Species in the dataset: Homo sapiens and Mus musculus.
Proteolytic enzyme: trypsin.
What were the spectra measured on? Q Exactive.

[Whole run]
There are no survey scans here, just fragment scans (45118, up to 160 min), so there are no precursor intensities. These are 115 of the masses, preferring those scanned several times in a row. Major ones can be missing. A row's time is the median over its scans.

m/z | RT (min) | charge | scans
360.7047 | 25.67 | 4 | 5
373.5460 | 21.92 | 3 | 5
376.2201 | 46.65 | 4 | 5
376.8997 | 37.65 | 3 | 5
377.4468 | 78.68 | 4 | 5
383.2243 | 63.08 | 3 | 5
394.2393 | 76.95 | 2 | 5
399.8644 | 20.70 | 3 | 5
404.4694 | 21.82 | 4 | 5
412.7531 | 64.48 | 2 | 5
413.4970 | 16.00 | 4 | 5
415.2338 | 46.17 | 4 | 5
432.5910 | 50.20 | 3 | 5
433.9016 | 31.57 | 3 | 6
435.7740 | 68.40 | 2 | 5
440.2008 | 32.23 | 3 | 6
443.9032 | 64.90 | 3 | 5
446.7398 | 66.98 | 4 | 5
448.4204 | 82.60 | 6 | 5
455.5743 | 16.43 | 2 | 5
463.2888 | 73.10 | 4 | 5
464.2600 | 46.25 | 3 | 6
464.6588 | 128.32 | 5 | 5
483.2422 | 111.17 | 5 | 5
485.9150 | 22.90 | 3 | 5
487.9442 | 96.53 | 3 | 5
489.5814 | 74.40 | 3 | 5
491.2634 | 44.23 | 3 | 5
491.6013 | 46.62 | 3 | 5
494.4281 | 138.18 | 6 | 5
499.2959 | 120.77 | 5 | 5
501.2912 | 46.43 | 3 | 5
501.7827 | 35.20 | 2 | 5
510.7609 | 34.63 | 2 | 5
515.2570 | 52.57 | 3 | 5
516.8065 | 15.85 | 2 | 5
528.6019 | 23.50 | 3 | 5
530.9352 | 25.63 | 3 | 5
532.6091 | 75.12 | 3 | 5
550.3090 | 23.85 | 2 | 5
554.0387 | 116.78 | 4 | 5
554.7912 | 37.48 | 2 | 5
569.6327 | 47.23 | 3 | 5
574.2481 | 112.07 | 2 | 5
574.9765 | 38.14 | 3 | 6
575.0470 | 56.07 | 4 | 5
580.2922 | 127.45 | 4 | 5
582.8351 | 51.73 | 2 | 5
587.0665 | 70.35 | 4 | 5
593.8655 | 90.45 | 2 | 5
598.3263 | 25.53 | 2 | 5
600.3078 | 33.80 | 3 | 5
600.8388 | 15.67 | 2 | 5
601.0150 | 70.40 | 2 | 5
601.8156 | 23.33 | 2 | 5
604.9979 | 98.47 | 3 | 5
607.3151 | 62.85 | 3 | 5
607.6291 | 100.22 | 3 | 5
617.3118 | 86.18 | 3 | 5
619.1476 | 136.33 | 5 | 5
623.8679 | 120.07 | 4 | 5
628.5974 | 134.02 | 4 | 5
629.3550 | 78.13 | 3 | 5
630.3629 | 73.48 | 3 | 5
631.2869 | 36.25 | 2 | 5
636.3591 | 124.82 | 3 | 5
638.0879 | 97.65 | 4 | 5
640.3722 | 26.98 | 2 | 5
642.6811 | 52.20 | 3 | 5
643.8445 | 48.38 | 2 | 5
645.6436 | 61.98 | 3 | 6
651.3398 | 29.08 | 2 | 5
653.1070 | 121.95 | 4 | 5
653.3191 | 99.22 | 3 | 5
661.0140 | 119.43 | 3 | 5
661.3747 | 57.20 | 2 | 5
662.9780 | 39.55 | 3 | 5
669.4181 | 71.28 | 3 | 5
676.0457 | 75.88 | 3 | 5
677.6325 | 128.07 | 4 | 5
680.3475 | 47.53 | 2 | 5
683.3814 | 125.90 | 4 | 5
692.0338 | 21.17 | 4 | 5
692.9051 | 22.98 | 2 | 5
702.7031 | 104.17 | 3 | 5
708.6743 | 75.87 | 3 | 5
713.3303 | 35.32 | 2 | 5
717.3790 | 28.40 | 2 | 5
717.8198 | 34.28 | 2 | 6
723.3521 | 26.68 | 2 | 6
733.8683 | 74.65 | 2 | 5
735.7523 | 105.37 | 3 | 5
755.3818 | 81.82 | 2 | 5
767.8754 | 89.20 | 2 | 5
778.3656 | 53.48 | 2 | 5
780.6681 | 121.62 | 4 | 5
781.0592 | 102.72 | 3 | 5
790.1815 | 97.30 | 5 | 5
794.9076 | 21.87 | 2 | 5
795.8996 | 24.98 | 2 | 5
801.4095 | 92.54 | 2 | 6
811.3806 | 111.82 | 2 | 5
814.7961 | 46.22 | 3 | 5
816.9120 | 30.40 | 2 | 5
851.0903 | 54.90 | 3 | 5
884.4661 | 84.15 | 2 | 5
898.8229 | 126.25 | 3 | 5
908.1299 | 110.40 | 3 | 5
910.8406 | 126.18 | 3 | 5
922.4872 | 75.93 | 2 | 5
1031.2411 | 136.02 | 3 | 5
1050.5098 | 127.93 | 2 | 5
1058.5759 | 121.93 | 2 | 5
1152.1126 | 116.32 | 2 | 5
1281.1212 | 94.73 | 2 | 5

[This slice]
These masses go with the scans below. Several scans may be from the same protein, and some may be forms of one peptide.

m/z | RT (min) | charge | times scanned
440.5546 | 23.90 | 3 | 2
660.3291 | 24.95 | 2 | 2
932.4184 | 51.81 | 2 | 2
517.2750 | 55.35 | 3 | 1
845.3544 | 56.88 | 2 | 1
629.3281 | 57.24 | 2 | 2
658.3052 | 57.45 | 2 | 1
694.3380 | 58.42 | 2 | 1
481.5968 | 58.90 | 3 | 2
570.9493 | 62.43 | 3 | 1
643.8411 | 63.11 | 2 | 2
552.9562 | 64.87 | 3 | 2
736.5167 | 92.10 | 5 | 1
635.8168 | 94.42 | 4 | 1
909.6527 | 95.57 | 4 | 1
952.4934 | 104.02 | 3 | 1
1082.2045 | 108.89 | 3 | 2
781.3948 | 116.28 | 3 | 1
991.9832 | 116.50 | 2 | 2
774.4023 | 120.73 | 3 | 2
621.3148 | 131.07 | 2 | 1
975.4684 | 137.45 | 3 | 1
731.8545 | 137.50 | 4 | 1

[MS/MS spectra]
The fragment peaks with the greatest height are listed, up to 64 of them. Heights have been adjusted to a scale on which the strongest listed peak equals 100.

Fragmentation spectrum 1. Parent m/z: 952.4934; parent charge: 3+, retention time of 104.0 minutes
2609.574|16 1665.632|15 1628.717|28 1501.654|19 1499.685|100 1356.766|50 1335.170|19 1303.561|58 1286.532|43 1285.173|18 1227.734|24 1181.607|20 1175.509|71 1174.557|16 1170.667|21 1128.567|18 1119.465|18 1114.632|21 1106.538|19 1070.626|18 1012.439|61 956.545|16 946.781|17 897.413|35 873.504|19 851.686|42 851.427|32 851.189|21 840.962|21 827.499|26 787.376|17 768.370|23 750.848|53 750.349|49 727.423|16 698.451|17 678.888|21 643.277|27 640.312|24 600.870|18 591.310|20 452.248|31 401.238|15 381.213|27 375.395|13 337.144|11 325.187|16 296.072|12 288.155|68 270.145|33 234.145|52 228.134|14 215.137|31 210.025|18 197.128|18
Best match: SVTLESKKQLIEPVQYDEQGMAFSK
Match probability: 0.90
Protein: Small ribosomal subunit protein uS9m (MRPS9, P82933)
Fragment ions: 197.128 internal-PV; 215.137 internal-TL; 228.134 internal-VQ; 234.145 y2; 270.145 b3-H2O; 288.155 b3; 325.187 internal-PVQ; 381.213 y3; 401.238 b4; 452.248 y4; 640.312 y6; 643.277 y11-H2O++; 678.888 b12++; 727.423 b13++; 750.349 y13++; 750.848 y13++ isotope; 768.370 y7; 873.504 b8; 897.413 y8; 1012.439 y9; 1114.632 b10; 1128.567 b20-NH3++; 1175.509 y10; 1227.734 b11; 1286.532 y11-NH3; 1303.561 y11; 1335.170 y23++; 1356.766 b12; 1499.685 y13; 1628.717 y14

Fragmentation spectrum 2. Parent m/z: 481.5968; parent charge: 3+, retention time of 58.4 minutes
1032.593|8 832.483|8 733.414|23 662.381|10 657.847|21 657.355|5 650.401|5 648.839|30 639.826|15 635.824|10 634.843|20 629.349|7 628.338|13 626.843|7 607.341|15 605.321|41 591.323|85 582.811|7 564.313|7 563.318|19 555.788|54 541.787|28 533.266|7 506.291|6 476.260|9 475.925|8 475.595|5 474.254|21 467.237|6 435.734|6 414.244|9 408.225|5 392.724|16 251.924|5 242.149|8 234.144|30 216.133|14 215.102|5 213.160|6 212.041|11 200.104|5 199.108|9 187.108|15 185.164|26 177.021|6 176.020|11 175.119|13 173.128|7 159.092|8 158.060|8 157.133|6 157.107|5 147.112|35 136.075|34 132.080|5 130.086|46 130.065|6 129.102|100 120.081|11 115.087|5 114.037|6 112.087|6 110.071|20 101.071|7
Best match: RISGVDRYYVSK
Match probability: 0.99
Protein: NADH dehydrogenase [ubiquinone] 1 alpha subcomplex subunit 1 (NDUFA1, O15239)
Fragment ions: 112.087 R-NH3 immonium; 129.102 y1-H2O; 130.086 y1-NH3; 136.075 Y immonium; 147.112 y1; 216.133 y2-H2O; 234.144 y2; 392.724 b7++; 408.225 y6++; 414.244 b4; 474.254 b8++; 475.595 precursor-H2O+++; 475.925 precursor-NH3+++; 476.260 precursor-NH3+++ isotope; 555.788 b9++; 605.321 b10++; 628.338 b6; 634.843 y11-H2O++; 639.826 b11-H2O++; 648.839 b11++

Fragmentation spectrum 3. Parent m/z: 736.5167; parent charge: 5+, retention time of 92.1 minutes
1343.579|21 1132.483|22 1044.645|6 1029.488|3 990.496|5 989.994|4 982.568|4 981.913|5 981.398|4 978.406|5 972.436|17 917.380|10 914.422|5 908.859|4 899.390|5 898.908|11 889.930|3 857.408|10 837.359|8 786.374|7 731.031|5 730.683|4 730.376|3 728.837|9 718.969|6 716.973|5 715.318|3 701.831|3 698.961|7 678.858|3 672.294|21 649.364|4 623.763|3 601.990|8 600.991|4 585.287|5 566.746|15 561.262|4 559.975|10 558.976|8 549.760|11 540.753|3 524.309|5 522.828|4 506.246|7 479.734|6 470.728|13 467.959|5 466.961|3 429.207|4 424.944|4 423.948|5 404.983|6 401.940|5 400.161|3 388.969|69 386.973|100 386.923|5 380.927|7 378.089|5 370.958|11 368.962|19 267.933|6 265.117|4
Best match: SSERTPGAATASASGAAEDGAC(cam)GC(cam)LPNPGTFEEC(cam)HR
Match probability: 0.90
Protein: Mitochondrial import receptor subunit TOM40 homolog (TOMM40, O96008)
Fragment ions: 378.089 internal-C(cam)GC(cam); 429.207 b9++; 470.728 b10-H2O++; 479.734 b10++; 506.246 b11-H2O++; 549.760 b12-H2O++; 561.262 b5; 566.746 y9++; 585.287 b13-H2O++; 623.763 y10++; 672.294 y11++; 701.831 b16++; 728.837 y12++; 786.374 b8; 837.359 y14++; 857.408 b9; 908.859 y15-NH3++; 914.422 b21-H2O++; 917.380 y15++; 978.406 y7; 981.398 y17++; 1029.488 b11; 1132.483 y9; 1343.579 y11

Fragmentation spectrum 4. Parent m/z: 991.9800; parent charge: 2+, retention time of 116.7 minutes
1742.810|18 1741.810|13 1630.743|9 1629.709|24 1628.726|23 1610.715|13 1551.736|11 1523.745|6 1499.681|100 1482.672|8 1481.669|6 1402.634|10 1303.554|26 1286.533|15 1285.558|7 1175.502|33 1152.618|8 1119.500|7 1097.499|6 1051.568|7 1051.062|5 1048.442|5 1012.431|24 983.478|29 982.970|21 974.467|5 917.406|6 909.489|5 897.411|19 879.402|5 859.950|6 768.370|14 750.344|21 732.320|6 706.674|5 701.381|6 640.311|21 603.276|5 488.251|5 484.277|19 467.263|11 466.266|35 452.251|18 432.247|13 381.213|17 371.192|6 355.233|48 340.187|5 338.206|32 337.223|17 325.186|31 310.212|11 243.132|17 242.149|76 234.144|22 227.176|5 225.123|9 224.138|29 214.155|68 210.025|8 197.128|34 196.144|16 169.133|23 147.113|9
Against scan 1, this peptide measures about 872.51 Da lighter. Shared peaks include that scan's y7, y8, y9, y10, y11, y13, y13++ and y14.
Best match: QLIEPVQYDEQGMAFSK
Match probability: 0.99
Protein: Small ribosomal subunit protein uS9m (MRPS9, P82933)
Fragment ions: 147.113 y1; 169.133 internal-PV-CO; 197.128 internal-PV; 214.155 a2; 224.138 b2-H2O; 225.123 b2-NH3; 227.176 internal-LI; 234.144 y2; 242.149 b2; 243.132 internal-IE; 325.186 internal-PVQ; 337.223 b3-H2O; 338.206 b3-NH3; 340.187 internal-IEP; 355.233 b3; 381.213 y3; 452.251 y4; 466.266 b4-H2O; 484.277 b4; 488.251 internal-PVQY; 603.276 internal-PVQYD; 640.311 y6; 732.320 internal-PVQYDE; 750.344 y13++; 768.370 y7; 879.402 y8-H2O; 897.411 y8; 982.970 precursor-H2O++; 983.478 precursor-H2O++ isotope; 1012.431 y9; 1175.502 y10; 1285.558 y11-H2O; 1286.533 y11-NH3; 1303.554 y11; 1402.634 y12; 1481.669 y13-H2O; 1482.672 y13-H2O isotope; 1499.681 y13; 1610.715 y14-H2O; 1628.726 y14; 1741.810 y15; 1742.810 y15 isotope

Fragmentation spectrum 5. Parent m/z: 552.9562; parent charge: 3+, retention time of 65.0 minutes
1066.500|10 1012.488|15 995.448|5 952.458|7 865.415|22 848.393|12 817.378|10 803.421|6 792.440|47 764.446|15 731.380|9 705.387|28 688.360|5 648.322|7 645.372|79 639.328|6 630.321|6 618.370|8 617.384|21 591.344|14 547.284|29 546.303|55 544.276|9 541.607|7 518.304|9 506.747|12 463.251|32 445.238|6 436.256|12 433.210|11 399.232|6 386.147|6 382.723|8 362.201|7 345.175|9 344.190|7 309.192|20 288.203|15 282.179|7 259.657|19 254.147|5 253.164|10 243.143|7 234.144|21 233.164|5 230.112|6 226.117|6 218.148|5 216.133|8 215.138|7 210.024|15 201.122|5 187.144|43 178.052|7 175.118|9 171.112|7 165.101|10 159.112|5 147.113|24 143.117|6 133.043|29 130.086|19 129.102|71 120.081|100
Best match: LREFVFC(cam)NKTQSK
Match probability: 0.99
Protein: Large ribosomal subunit protein bL35m (MRPL35, Q9NZE8)
Fragment ions: 120.081 F immonium; 129.102 y1-H2O; 130.086 y1-NH3; 133.043 C(cam) immonium; 147.113 y1; 216.133 y2-H2O; 230.112 internal-TQ; 234.144 y2; 243.143 internal-NK; 253.164 b2-NH3; 344.190 y3-H2O; 345.175 y3-NH3; 362.201 y3; 399.232 b3; 433.210 y7++; 445.238 y4-H2O; 463.251 y4; 506.747 y8++; 518.304 a4; 546.303 b4; 547.284 precursor-NH3+++; 591.344 y5; 639.328 b10-H2O++; 645.372 b5; 648.322 b10++; 688.360 y6-NH3; 705.387 y6; 764.446 a6; 792.440 b6; 848.393 y7-NH3; 865.415 y7; 952.458 b7; 995.448 y8-NH3; 1012.488 y8; 1066.500 b8

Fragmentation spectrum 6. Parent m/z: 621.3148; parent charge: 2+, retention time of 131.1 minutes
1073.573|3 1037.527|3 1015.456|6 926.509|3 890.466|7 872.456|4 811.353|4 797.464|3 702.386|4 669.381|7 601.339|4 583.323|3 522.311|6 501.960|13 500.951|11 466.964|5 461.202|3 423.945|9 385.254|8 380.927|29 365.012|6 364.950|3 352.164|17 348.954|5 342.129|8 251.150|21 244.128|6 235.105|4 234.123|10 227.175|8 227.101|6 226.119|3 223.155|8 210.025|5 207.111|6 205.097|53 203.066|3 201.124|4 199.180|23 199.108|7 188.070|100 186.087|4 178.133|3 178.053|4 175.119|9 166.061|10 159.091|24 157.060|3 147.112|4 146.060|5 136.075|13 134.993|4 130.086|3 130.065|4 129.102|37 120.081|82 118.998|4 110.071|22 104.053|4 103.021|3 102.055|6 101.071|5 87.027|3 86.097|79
Best match: LLDKMTTSFW
Match probability: 0.99
Protein: Large ribosomal subunit protein bL35m (MRPL35, Q9NZE8)
Fragment ions: 86.097 L/I immonium; 104.053 M immonium; 120.081 F immonium; 159.091 W immonium; 199.180 a2; 205.097 y1; 227.175 b2; 244.128 internal-DK; 352.164 y2; 583.323 b5-H2O; 601.339 b5; 702.386 b6; 872.456 b8-H2O; 890.466 b8; 1015.456 y8; 1037.527 b9

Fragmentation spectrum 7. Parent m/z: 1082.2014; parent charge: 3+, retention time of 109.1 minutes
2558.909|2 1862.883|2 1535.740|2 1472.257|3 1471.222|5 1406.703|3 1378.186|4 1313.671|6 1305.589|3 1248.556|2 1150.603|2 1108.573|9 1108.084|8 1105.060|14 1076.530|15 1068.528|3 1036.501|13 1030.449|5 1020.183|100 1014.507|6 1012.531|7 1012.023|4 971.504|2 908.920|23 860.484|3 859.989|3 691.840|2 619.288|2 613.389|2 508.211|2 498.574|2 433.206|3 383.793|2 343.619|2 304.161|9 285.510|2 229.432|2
Best match: ADFREPNAEVPRPIPHIGPDYIPTEEER
Match probability: 0.90
Protein: OCIA domain-containing protein 1 (OCIAD1, Q9NX40)
Fragment ions: 304.161 y2; 433.206 y3; 619.288 b5; 691.840 b12++; 1020.183 y26+++; 1030.449 b9; 1036.501 y8; 1076.530 precursor-NH3+++; 1105.060 b20++; 1108.084 y19++; 1248.556 y10; 1305.589 y11; 1313.671 y23++; 1378.186 y24++; 1406.703 b25++; 1471.222 b26++; 1535.740 b27++

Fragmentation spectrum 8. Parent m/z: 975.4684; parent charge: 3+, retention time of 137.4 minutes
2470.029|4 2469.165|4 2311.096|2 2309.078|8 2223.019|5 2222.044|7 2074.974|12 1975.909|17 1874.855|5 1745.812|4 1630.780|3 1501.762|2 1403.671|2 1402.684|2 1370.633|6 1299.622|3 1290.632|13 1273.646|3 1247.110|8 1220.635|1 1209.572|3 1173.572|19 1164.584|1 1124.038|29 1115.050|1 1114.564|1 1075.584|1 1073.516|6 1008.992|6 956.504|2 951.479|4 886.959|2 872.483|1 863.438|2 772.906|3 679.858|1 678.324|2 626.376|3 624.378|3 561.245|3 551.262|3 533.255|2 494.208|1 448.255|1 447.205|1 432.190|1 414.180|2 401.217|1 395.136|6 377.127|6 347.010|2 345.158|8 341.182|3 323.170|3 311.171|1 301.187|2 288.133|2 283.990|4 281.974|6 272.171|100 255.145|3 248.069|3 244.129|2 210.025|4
Best match: ALC(cam)SFVTEDEVEWMRQAGLLTTDPR
Match probability: 0.99
Protein: Small ribosomal subunit protein uS9m (MRPS9, P82933)
Fragment ions: 248.069 internal-C(cam)S; 255.145 y2-NH3; 272.171 y2; 345.158 b3; 377.127 internal-C(cam)SF-H2O; 395.136 internal-C(cam)SF; 414.180 b4-H2O; 432.190 b4; 494.208 internal-C(cam)SFV; 561.245 b5-H2O; 678.324 b6; 679.858 y12++; 772.906 y13++; 872.483 y8; 886.959 y15++; 951.479 y16++; 1008.992 y17++; 1073.516 y18++; 1124.038 y19++; 1173.572 y20++; 1247.110 y21++; 1290.632 y22++; 1370.633 y23++; 2223.019 b19

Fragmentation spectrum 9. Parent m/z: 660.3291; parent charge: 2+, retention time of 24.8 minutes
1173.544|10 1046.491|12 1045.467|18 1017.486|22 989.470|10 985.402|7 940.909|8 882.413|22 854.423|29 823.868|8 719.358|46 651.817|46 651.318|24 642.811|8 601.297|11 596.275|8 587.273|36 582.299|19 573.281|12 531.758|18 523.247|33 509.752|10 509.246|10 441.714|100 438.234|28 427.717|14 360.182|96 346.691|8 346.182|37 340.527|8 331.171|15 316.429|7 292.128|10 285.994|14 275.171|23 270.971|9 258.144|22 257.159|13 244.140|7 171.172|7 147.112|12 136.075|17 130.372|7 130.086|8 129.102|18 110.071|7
Best match: RSSPPGHYYQK
Match probability: 0.99
Protein: OCIA domain-containing protein 1 (OCIAD1, Q9NX40)
Fragment ions: 110.071 H immonium; 129.102 y1-H2O; 130.086 y1-NH3; 136.075 Y immonium; 147.112 y1; 244.140 b2; 257.159 y2-H2O; 258.144 y2-NH3; 275.171 y2; 292.128 internal-YQ; 331.171 b3; 360.182 b7++; 438.234 y3; 441.714 b8++; 523.247 b9++; 582.299 b6; 587.273 b10++; 601.297 y4; 651.318 precursor-H2O++; 651.817 precursor-NH3++; 719.358 b7; 854.423 a8; 882.413 b8; 989.470 y8; 1173.544 b10

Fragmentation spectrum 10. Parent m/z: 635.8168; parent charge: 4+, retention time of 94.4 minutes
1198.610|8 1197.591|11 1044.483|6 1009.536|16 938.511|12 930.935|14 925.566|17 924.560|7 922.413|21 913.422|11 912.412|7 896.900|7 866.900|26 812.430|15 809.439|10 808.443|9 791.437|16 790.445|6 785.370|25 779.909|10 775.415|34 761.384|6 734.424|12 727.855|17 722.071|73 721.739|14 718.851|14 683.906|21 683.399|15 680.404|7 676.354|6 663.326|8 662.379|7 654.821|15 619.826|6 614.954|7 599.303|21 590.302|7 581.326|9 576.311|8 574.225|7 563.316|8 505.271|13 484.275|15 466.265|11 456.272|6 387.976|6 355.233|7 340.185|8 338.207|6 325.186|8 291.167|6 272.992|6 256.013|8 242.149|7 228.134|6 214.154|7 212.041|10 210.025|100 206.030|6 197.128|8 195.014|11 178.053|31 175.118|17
Compared with scan 4, the neutral mass is about 557.29 Da heavier. The peaks in common include that scan's b2, b3 and b4. Moved by the same mass: scan 4's y2 to 791.437 (y7 here), y3 to 938.511 (y8 here), y4 to 1009.536 (y9 here), y6 to 1197.591 (y11 here).
Best match: QLIEPVQYDEQGMAFSKSEGKR
Match probability: 0.99
Protein: Small ribosomal subunit protein uS9m (MRPS9, P82933)
Fragment ions: 175.118 y1; 197.128 internal-PV; 214.154 a2; 228.134 internal-VQ; 242.149 b2; 325.186 internal-PVQ; 338.207 b3-NH3; 340.185 internal-IEP; 355.233 b3; 466.265 b4-H2O; 484.275 b4; 505.271 y9++; 563.316 b5-H2O; 576.311 y5; 581.326 b5; 590.302 y11-H2O++; 599.303 y11++; 654.821 y12-NH3++; 662.379 b6-H2O; 663.326 y12++; 680.404 b6; 718.851 y13-H2O++; 727.855 y13++; 785.370 y14++; 790.445 b7-H2O; 791.437 y7; 808.443 b7; 866.900 y15++; 922.413 y16-NH3++; 930.935 y16++; 938.511 y8; 1009.536 y9; 1197.591 y11

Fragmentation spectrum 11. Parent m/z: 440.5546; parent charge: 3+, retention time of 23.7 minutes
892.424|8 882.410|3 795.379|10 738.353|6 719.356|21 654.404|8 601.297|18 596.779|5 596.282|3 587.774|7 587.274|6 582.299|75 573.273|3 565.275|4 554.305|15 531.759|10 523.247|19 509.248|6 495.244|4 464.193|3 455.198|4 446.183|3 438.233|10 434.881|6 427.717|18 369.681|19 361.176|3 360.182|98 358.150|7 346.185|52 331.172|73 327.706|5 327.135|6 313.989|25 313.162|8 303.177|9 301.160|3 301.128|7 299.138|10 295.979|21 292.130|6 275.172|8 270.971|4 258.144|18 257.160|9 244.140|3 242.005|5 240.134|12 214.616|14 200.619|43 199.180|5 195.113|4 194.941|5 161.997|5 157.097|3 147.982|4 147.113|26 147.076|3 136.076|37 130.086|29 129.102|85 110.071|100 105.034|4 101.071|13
Same neutral mass as scan 9, in a different charge state. Recurring here: scan 9's b7, b7++, b9++, b10++, y1, y2, y3 and y4.
Best match: RSSPPGHYYQK
Match probability: 0.99
Protein: OCIA domain-containing protein 1 (OCIAD1, Q9NX40)
Fragment ions: 101.071 Q immonium; 110.071 H immonium; 129.102 y1-H2O; 130.086 y1-NH3; 136.076 Y immonium; 147.113 y1; 195.113 internal-PP; 214.616 b4++; 244.140 b2; 257.160 y2-H2O; 258.144 y2-NH3; 275.172 y2; 292.130 internal-YQ; 299.138 internal-YY-CO; 301.128 internal-HY; 303.177 a3; 313.162 b3-H2O; 327.135 internal-YY; 331.172 b3; 358.150 internal-GHY; 360.182 b7++; 369.681 y5++; 434.881 precursor-NH3+++; 438.233 y3; 464.193 internal-HYY; 495.244 y8++; 523.247 b9++; 554.305 a6; 565.275 b6-NH3; 573.273 y10-H2O++; 582.299 b6; 587.274 b10++; 587.774 b10++ isotope; 601.297 y4; 719.356 b7; 738.353 y5; 795.379 y6; 892.424 y7

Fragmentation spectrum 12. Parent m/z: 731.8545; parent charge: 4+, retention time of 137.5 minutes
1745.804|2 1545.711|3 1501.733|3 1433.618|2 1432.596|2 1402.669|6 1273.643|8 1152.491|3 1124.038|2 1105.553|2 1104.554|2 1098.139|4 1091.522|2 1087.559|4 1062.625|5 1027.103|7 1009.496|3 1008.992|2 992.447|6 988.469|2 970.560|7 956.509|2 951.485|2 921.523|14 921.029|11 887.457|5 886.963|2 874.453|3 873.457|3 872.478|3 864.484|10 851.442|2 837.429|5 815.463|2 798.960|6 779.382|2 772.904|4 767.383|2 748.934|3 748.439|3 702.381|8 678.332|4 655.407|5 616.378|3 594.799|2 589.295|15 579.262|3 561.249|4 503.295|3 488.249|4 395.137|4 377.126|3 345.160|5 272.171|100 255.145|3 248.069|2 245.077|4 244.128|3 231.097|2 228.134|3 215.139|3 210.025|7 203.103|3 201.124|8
The same neutral mass as scan 8, in a different charge state and at about the same time. The peaks in common include that scan's b6, y2, y8, y13++, y15++, y16++, y17++ and y19++.
Best match: ALC(cam)SFVTEDEVEWMRQAGLLTTDPR
Match probability: 0.99
Protein: Small ribosomal subunit protein uS9m (MRPS9, P82933)
Fragment ions: 201.124 internal-VT; 203.103 internal-TT; 215.139 internal-LT; 231.097 internal-TE; 245.077 internal-ED; 248.069 internal-C(cam)S; 255.145 y2-NH3; 272.171 y2; 345.160 b3; 377.126 internal-C(cam)SF-H2O; 395.137 internal-C(cam)SF; 488.249 y4; 561.249 b5-H2O; 579.262 b5; 589.295 y5; 678.332 b6; 702.381 y6; 772.904 y13++; 779.382 b7; 815.463 y7; 837.429 y14++; 872.478 y8; 886.963 y15++; 951.485 y16++; 1008.992 y17++; 1009.496 y17++ isotope; 1124.038 y19++; 1152.491 b10

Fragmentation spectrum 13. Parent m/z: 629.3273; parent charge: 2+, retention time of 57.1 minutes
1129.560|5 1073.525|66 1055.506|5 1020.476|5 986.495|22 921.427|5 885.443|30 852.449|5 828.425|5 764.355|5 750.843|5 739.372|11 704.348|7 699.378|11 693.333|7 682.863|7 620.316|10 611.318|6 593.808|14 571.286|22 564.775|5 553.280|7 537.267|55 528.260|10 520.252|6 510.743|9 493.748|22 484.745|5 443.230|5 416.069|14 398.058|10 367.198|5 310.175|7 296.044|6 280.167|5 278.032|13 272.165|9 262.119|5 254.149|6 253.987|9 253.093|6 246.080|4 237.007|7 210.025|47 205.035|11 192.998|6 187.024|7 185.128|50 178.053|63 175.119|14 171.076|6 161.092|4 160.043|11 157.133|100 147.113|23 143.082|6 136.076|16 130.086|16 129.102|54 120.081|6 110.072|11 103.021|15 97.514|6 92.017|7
Best match: ALSTGEKGFGYK
Match probability: 0.99
Protein: Peptidyl-prolyl cis-trans isomerase A (PPIA, P62937)
Fragment ions: 120.081 F immonium; 129.102 y1-H2O; 130.086 y1-NH3; 136.076 Y immonium; 147.113 y1; 157.133 a2; 185.128 b2; 254.149 b3-H2O; 262.119 internal-GFG; 310.175 y2; 367.198 y3; 443.230 y8++; 484.745 y9-H2O++; 493.748 y9++; 528.260 y10-H2O++; 537.267 y10++; 571.286 y5; 593.808 y11++; 620.316 precursor-H2O++; 699.378 y6; 828.425 y7; 885.443 y8; 986.495 y9; 1055.506 y10-H2O; 1073.525 y10

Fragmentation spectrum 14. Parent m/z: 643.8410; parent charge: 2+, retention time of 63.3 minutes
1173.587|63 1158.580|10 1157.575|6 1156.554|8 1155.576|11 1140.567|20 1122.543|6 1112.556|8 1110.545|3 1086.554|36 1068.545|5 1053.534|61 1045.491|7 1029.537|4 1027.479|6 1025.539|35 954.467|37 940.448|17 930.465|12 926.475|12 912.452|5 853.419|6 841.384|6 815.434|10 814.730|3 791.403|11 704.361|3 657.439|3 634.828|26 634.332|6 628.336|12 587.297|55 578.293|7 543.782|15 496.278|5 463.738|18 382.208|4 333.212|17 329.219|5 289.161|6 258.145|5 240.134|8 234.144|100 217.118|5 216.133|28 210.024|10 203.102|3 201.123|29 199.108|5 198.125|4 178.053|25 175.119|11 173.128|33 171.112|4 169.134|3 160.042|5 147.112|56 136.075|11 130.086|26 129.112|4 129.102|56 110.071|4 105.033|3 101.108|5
Relative to scan 2, this peptide measures about 156.10 Da lighter. Shared peaks include that scan's y1 and y2. Moved by the same mass: scan 2's b4 to 258.145 (b3 here).
Best match: ISGVDRYYVSK
Match probability: 0.99
Protein: NADH dehydrogenase [ubiquinone] 1 alpha subcomplex subunit 1 (NDUFA1, O15239)
Fragment ions: 101.108 K immonium; 129.102 y1-H2O; 129.112 R immonium; 130.086 y1-NH3; 136.075 Y immonium; 147.112 y1; 173.128 a2; 201.123 b2; 216.133 y2-H2O; 217.118 y2-NH3; 234.144 y2; 240.134 b3-H2O; 258.145 b3; 333.212 y3; 496.278 y4; 543.782 y9++; 578.293 y10-H2O++; 587.297 y10++; 628.336 b6; 634.828 precursor-H2O++; 791.403 b7; 815.434 y6; 912.452 y7-H2O; 926.475 a8; 930.465 y7; 954.467 b8; 1025.539 a9; 1029.537 y8; 1053.534 b9; 1068.545 y9-H2O; 1086.554 y9; 1140.567 b10; 1155.576 y10-H2O; 1156.554 y10-NH3; 1173.587 y10

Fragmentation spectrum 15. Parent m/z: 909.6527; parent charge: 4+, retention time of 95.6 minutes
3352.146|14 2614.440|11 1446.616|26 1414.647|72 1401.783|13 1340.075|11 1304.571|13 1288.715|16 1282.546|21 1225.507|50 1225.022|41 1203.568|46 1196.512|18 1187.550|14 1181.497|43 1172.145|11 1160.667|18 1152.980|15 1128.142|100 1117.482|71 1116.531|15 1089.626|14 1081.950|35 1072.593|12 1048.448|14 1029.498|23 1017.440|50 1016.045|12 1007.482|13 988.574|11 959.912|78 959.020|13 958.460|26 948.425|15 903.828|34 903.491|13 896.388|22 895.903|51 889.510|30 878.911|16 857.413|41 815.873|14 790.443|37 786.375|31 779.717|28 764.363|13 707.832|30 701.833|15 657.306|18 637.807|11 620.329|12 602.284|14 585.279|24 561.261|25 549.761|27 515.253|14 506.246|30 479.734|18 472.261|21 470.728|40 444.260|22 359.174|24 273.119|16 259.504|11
Against scan 3, the neutral mass is about 42.97 Da lighter. The peaks in common include that scan's b5, b8, b9, b10++, b11 and b16++. Moved by the same mass, divided by the ion's charge: that scan's y10++ to 602.284, y14++ to 815.873, y15++ to 895.903 (y16++ here), y17++ to 959.912 (y18++ here).
Best match: SSERTPGAATASASGAAEDGACGCLPNPGTFEECHRK
Match probability: 0.99
Protein: Mitochondrial import receptor subunit TOM40 homolog (TOMM40, O96008)
Fragment ions: 470.728 b10-H2O++; 479.734 b10++; 506.246 b11-H2O++; 515.253 b11++; 549.761 b12-H2O++; 561.261 b5; 585.279 b13-H2O++; 602.284 y10++; 637.807 b14++; 657.306 b15-H2O++; 701.833 b16++; 707.832 y12++; 764.363 y13++; 786.375 b8; 815.873 y14++; 857.413 b9; 895.903 y16++; 948.425 y7; 958.460 b10; 959.912 y18++; 1017.440 y19++; 1029.498 b11; 1081.950 y20++; 1116.531 b12; 1117.482 y21++; 1152.980 y22++; 1181.497 y23++; 1187.550 b13; 1203.568 y10; 1225.022 y24++; 1414.647 y12

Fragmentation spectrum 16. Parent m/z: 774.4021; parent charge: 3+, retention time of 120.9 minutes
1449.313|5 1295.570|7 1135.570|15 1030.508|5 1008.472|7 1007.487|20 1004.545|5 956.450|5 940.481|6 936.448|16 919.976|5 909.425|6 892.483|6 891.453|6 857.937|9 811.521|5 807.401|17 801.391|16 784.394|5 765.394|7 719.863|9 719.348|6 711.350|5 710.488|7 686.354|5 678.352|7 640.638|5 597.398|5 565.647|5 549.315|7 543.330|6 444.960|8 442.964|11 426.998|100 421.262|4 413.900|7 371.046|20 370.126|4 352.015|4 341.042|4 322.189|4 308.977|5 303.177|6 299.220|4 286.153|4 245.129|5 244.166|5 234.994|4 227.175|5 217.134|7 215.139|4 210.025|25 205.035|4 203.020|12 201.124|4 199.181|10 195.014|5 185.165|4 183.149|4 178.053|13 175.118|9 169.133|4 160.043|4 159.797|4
Best match: LLEKLLTSQC(cam)GAAEEEFVQR
Match probability: 0.99
Protein: Small ribosomal subunit protein uS9m (MRPS9, P82933)
Fragment ions: 175.118 y1; 199.181 a2; 227.175 b2; 286.153 y2-NH3; 303.177 y2; 549.315 y4; 597.398 b5; 678.352 y5; 710.488 b6; 807.401 y6; 811.521 b7; 936.448 y7; 1007.487 y8; 1295.570 y11

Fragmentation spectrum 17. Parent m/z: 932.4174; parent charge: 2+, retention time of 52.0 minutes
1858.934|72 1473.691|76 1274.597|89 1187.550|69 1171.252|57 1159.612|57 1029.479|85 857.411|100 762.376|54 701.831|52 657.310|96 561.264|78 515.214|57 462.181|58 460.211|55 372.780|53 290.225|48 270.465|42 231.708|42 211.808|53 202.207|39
Against scan 15, this peptide measures about 1771.76 Da lighter. Shared peaks include scan 15's b5, b9, b11, b13 and b16++.
Best match: SSERTPGAATASASGAAEDGA
Match probability: 0.90
Protein: Mitochondrial import receptor subunit TOM40 homolog (TOMM40, O96008)
Fragment ions: 460.211 b4; 462.181 y5; 515.214 y6-H2O; 561.264 b5; 657.310 b15-H2O++; 701.831 b16++; 857.411 b9; 1029.479 b11; 1187.550 b13; 1274.597 b14; 1473.691 b17

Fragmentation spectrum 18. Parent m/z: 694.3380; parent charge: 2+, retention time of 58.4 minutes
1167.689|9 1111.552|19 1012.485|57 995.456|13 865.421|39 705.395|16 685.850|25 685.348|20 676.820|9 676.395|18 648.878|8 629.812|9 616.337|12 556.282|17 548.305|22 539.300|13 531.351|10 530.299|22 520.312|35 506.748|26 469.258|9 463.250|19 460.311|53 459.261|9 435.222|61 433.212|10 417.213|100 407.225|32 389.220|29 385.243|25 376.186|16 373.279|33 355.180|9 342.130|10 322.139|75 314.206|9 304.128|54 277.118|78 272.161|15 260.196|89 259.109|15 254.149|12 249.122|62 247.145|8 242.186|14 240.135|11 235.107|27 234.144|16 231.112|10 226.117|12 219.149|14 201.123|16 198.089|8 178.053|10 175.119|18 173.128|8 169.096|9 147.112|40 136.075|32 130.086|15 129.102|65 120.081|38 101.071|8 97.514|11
Compared with scan 5, the neutral mass is about 269.19 Da lighter. Recurring here: scan 5's y1, y2, y4, y6, y7, y7++, y8 and y8++. Moved by the same mass: that scan's b4 to 277.118 (b2 here), b5 to 376.186 (b3 here).
Best match: EFVFC(cam)NKTQSK
Match probability: 0.99
Protein: Large ribosomal subunit protein bL35m (MRPL35, Q9NZE8)
Fragment ions: 101.071 Q immonium; 120.081 F immonium; 129.102 y1-H2O; 130.086 y1-NH3; 147.112 y1; 234.144 y2; 249.122 a2; 259.109 b2-H2O; 277.118 b2; 376.186 b3; 433.212 y7++; 463.250 y4; 506.748 y8++; 556.282 y9++; 629.812 y10++; 705.395 y6; 865.421 y7; 995.456 y8-NH3; 1012.485 y8; 1111.552 y9

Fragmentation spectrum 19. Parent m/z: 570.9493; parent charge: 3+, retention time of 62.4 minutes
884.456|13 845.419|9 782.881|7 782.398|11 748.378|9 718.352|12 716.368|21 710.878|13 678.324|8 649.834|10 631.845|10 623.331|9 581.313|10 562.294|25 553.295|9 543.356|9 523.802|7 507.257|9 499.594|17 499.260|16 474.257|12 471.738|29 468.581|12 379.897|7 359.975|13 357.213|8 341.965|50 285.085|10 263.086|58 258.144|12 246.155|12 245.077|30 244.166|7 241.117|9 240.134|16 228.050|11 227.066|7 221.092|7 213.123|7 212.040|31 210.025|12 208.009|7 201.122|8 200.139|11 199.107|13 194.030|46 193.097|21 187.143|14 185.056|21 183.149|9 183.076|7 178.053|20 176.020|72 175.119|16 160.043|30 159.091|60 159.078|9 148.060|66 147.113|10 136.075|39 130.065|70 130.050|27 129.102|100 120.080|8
Best match: KEVKVNKYGDTWDE
Match probability: 0.99
Protein: OCIA domain-containing protein 1 (OCIAD1, Q9NX40)
Fragment ions: 130.050 y1-H2O; 136.075 Y immonium; 148.060 y1; 159.091 W immonium; 240.134 b2-H2O; 241.117 b2-NH3; 245.077 y2-H2O; 258.144 b2; 263.086 y2; 357.213 b3; 523.802 b9++; 581.313 b10++; 623.331 b11-NH3++; 631.845 b11++; 716.368 b12-NH3++; 718.352 y12-H2O++; 782.398 b13++

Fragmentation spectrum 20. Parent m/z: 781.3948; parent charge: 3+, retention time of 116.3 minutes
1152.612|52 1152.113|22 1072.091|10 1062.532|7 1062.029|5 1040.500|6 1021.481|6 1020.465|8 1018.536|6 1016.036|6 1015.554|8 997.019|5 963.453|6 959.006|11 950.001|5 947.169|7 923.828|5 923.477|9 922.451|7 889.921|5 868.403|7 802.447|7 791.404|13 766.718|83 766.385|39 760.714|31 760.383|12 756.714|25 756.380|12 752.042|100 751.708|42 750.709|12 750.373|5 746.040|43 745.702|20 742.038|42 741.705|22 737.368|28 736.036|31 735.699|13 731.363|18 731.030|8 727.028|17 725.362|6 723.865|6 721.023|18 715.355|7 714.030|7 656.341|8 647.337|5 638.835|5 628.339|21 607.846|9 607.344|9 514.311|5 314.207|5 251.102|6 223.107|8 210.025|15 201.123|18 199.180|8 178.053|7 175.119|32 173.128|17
Best match: no reliable match

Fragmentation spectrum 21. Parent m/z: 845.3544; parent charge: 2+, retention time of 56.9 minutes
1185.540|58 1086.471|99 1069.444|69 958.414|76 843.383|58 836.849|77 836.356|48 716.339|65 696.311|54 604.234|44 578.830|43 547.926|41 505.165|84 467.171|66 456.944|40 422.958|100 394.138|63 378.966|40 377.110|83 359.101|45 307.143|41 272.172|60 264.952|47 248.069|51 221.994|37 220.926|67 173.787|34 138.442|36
Best match: C(cam)SEQVQDFTKC(cam)C(cam)K
Match probability: 0.99
Protein: COX assembly mitochondrial protein homolog (CMC1, Q7Z7K0)
Fragment ions: 248.069 b2; 307.143 y2; 359.101 b3-H2O; 377.110 b3; 467.171 y3; 505.165 b4; 604.234 b5; 696.311 y5; 836.356 precursor-H2O++; 836.849 precursor-NH3++; 843.383 y6; 958.414 y7; 1069.444 y8-NH3; 1086.471 y8; 1185.540 y9

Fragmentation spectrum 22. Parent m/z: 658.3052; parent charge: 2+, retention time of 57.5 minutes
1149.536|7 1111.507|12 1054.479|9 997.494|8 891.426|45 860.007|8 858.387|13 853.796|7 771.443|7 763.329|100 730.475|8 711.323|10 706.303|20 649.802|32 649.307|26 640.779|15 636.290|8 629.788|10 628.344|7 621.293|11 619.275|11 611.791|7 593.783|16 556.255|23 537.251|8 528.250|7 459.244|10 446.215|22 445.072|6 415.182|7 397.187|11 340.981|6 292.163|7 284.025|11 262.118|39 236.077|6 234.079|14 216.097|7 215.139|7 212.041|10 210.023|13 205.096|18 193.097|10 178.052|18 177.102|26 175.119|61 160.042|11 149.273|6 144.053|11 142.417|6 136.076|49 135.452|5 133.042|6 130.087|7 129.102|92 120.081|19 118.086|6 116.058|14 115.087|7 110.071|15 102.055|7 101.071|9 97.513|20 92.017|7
Best match: GFGYKGSC(cam)FHR
Match probability: 0.99
Protein: Peptidyl-prolyl cis-trans isomerase A (PPIA, P62937)
Fragment ions: 110.071 H immonium; 120.081 F immonium; 133.042 C(cam) immonium; 136.076 Y immonium; 175.119 y1; 177.102 a2; 205.096 b2; 262.118 b3; 292.163 internal-YK; 446.215 y7++; 459.244 y3; 556.255 y9++; 619.275 y4; 629.788 y10++; 706.303 y5; 763.329 y6; 891.426 y7; 1054.479 y8; 1111.507 y9

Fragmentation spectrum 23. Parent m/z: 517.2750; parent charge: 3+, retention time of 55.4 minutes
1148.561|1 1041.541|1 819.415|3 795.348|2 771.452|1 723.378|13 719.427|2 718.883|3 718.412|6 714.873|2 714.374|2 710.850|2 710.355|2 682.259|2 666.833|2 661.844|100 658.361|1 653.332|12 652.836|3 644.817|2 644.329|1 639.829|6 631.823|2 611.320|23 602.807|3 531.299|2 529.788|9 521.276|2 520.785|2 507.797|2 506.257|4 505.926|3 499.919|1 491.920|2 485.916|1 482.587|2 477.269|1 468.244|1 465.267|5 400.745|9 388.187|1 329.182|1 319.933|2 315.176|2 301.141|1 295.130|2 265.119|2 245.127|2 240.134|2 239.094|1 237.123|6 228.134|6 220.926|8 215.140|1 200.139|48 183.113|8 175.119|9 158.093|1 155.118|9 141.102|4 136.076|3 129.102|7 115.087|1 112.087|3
Best match: NITYEELRNKNR
Match probability: 0.99
Protein: OCIA domain-containing protein 1 (OCIAD1, Q9NX40)
Fragment ions: 112.087 R-NH3 immonium; 136.076 Y immonium; 158.093 y1-NH3; 175.119 y1; 200.139 a2; 215.140 internal-IT; 228.134 b2; 237.123 internal-TY-CO; 265.119 internal-TY; 329.182 b3; 400.745 y6++; 465.267 y7++; 520.785 y8-H2O++; 521.276 y8-NH3++; 529.788 y8++; 531.299 y4; 602.807 y9-NH3++; 611.320 y9++; 652.836 y10-H2O++; 653.332 y10-NH3++; 661.844 y10++; 1041.541 y8-NH3

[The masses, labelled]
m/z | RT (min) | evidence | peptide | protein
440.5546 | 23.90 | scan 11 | RSSPPGHYYQK | OCIAD1
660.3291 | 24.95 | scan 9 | RSSPPGHYYQK | OCIAD1
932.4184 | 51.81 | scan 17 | SSERTPGAATASASGAAEDGA | TOMM40
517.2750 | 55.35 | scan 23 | NITYEELRNKNR | OCIAD1
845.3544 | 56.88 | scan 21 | C(cam)SEQVQDFTKC(cam)C(cam)K | CMC1
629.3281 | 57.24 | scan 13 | ALSTGEKGFGYK | PPIA
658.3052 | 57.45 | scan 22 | GFGYKGSC(cam)FHR | PPIA
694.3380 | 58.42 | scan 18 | EFVFC(cam)NKTQSK | MRPL35
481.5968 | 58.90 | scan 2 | RISGVDRYYVSK | NDUFA1
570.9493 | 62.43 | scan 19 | KEVKVNKYGDTWDE | OCIAD1
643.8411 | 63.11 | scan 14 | ISGVDRYYVSK | NDUFA1
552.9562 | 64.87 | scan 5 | LREFVFC(cam)NKTQSK | MRPL35
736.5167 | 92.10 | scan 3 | SSERTPGAATASASGAAEDGAC(cam)GC(cam)LPNPGTFEEC(cam)HR | TOMM40
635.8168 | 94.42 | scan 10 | QLIEPVQYDEQGMAFSKSEGKR | MRPS9
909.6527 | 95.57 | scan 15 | SSERTPGAATASASGAAEDGACGCLPNPGTFEECHRK | TOMM40
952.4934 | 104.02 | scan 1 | SVTLESKKQLIEPVQYDEQGMAFSK | MRPS9
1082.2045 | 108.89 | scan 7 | ADFREPNAEVPRPIPHIGPDYIPTEEER | OCIAD1
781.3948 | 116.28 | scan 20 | unlabelled | -
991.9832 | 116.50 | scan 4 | QLIEPVQYDEQGMAFSK | MRPS9
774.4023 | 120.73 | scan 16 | LLEKLLTSQC(cam)GAAEEEFVQR | MRPS9
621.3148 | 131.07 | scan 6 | LLDKMTTSFW | MRPL35
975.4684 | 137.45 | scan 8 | ALC(cam)SFVTEDEVEWMRQAGLLTTDPR | MRPS9
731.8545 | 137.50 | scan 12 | ALC(cam)SFVTEDEVEWMRQAGLLTTDPR | MRPS9

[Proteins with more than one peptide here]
- Scans 1, 4, 8, 10, 12 and 16: 5 peptides of Small ribosomal subunit protein uS9m (MRPS9, P82933). These scans cover residues 224-243, 247-276 and 351-375 of its 396 residues.
- Scans 2 and 14: 2 peptides of NADH dehydrogenase [ubiquinone] 1 alpha subcomplex subunit 1 (NDUFA1, O15239). These scans cover residues 53-64 of its 70 residues.
- Scans 3, 15 and 17: 3 peptides of Mitochondrial import receptor subunit TOM40 homolog (TOMM40, O96008). These scans cover residues 53-89 of its 361 residues.
- Scans 5, 6 and 18: 3 peptides of Large ribosomal subunit protein bL35m (MRPL35, Q9NZE8). These scans cover residues 144-166 of its 188 residues.
- Scans 7, 9, 11, 19 and 23: 4 peptides of OCIA domain-containing protein 1 (OCIAD1, Q9NX40). These scans cover residues 5-32, 121-131, 196-207 and 232-245 of its 245 residues.
- Scans 13 and 22: 2 peptides of Peptidyl-prolyl cis-trans isomerase A (PPIA, P62937). These scans cover residues 38-55 of its 165 residues.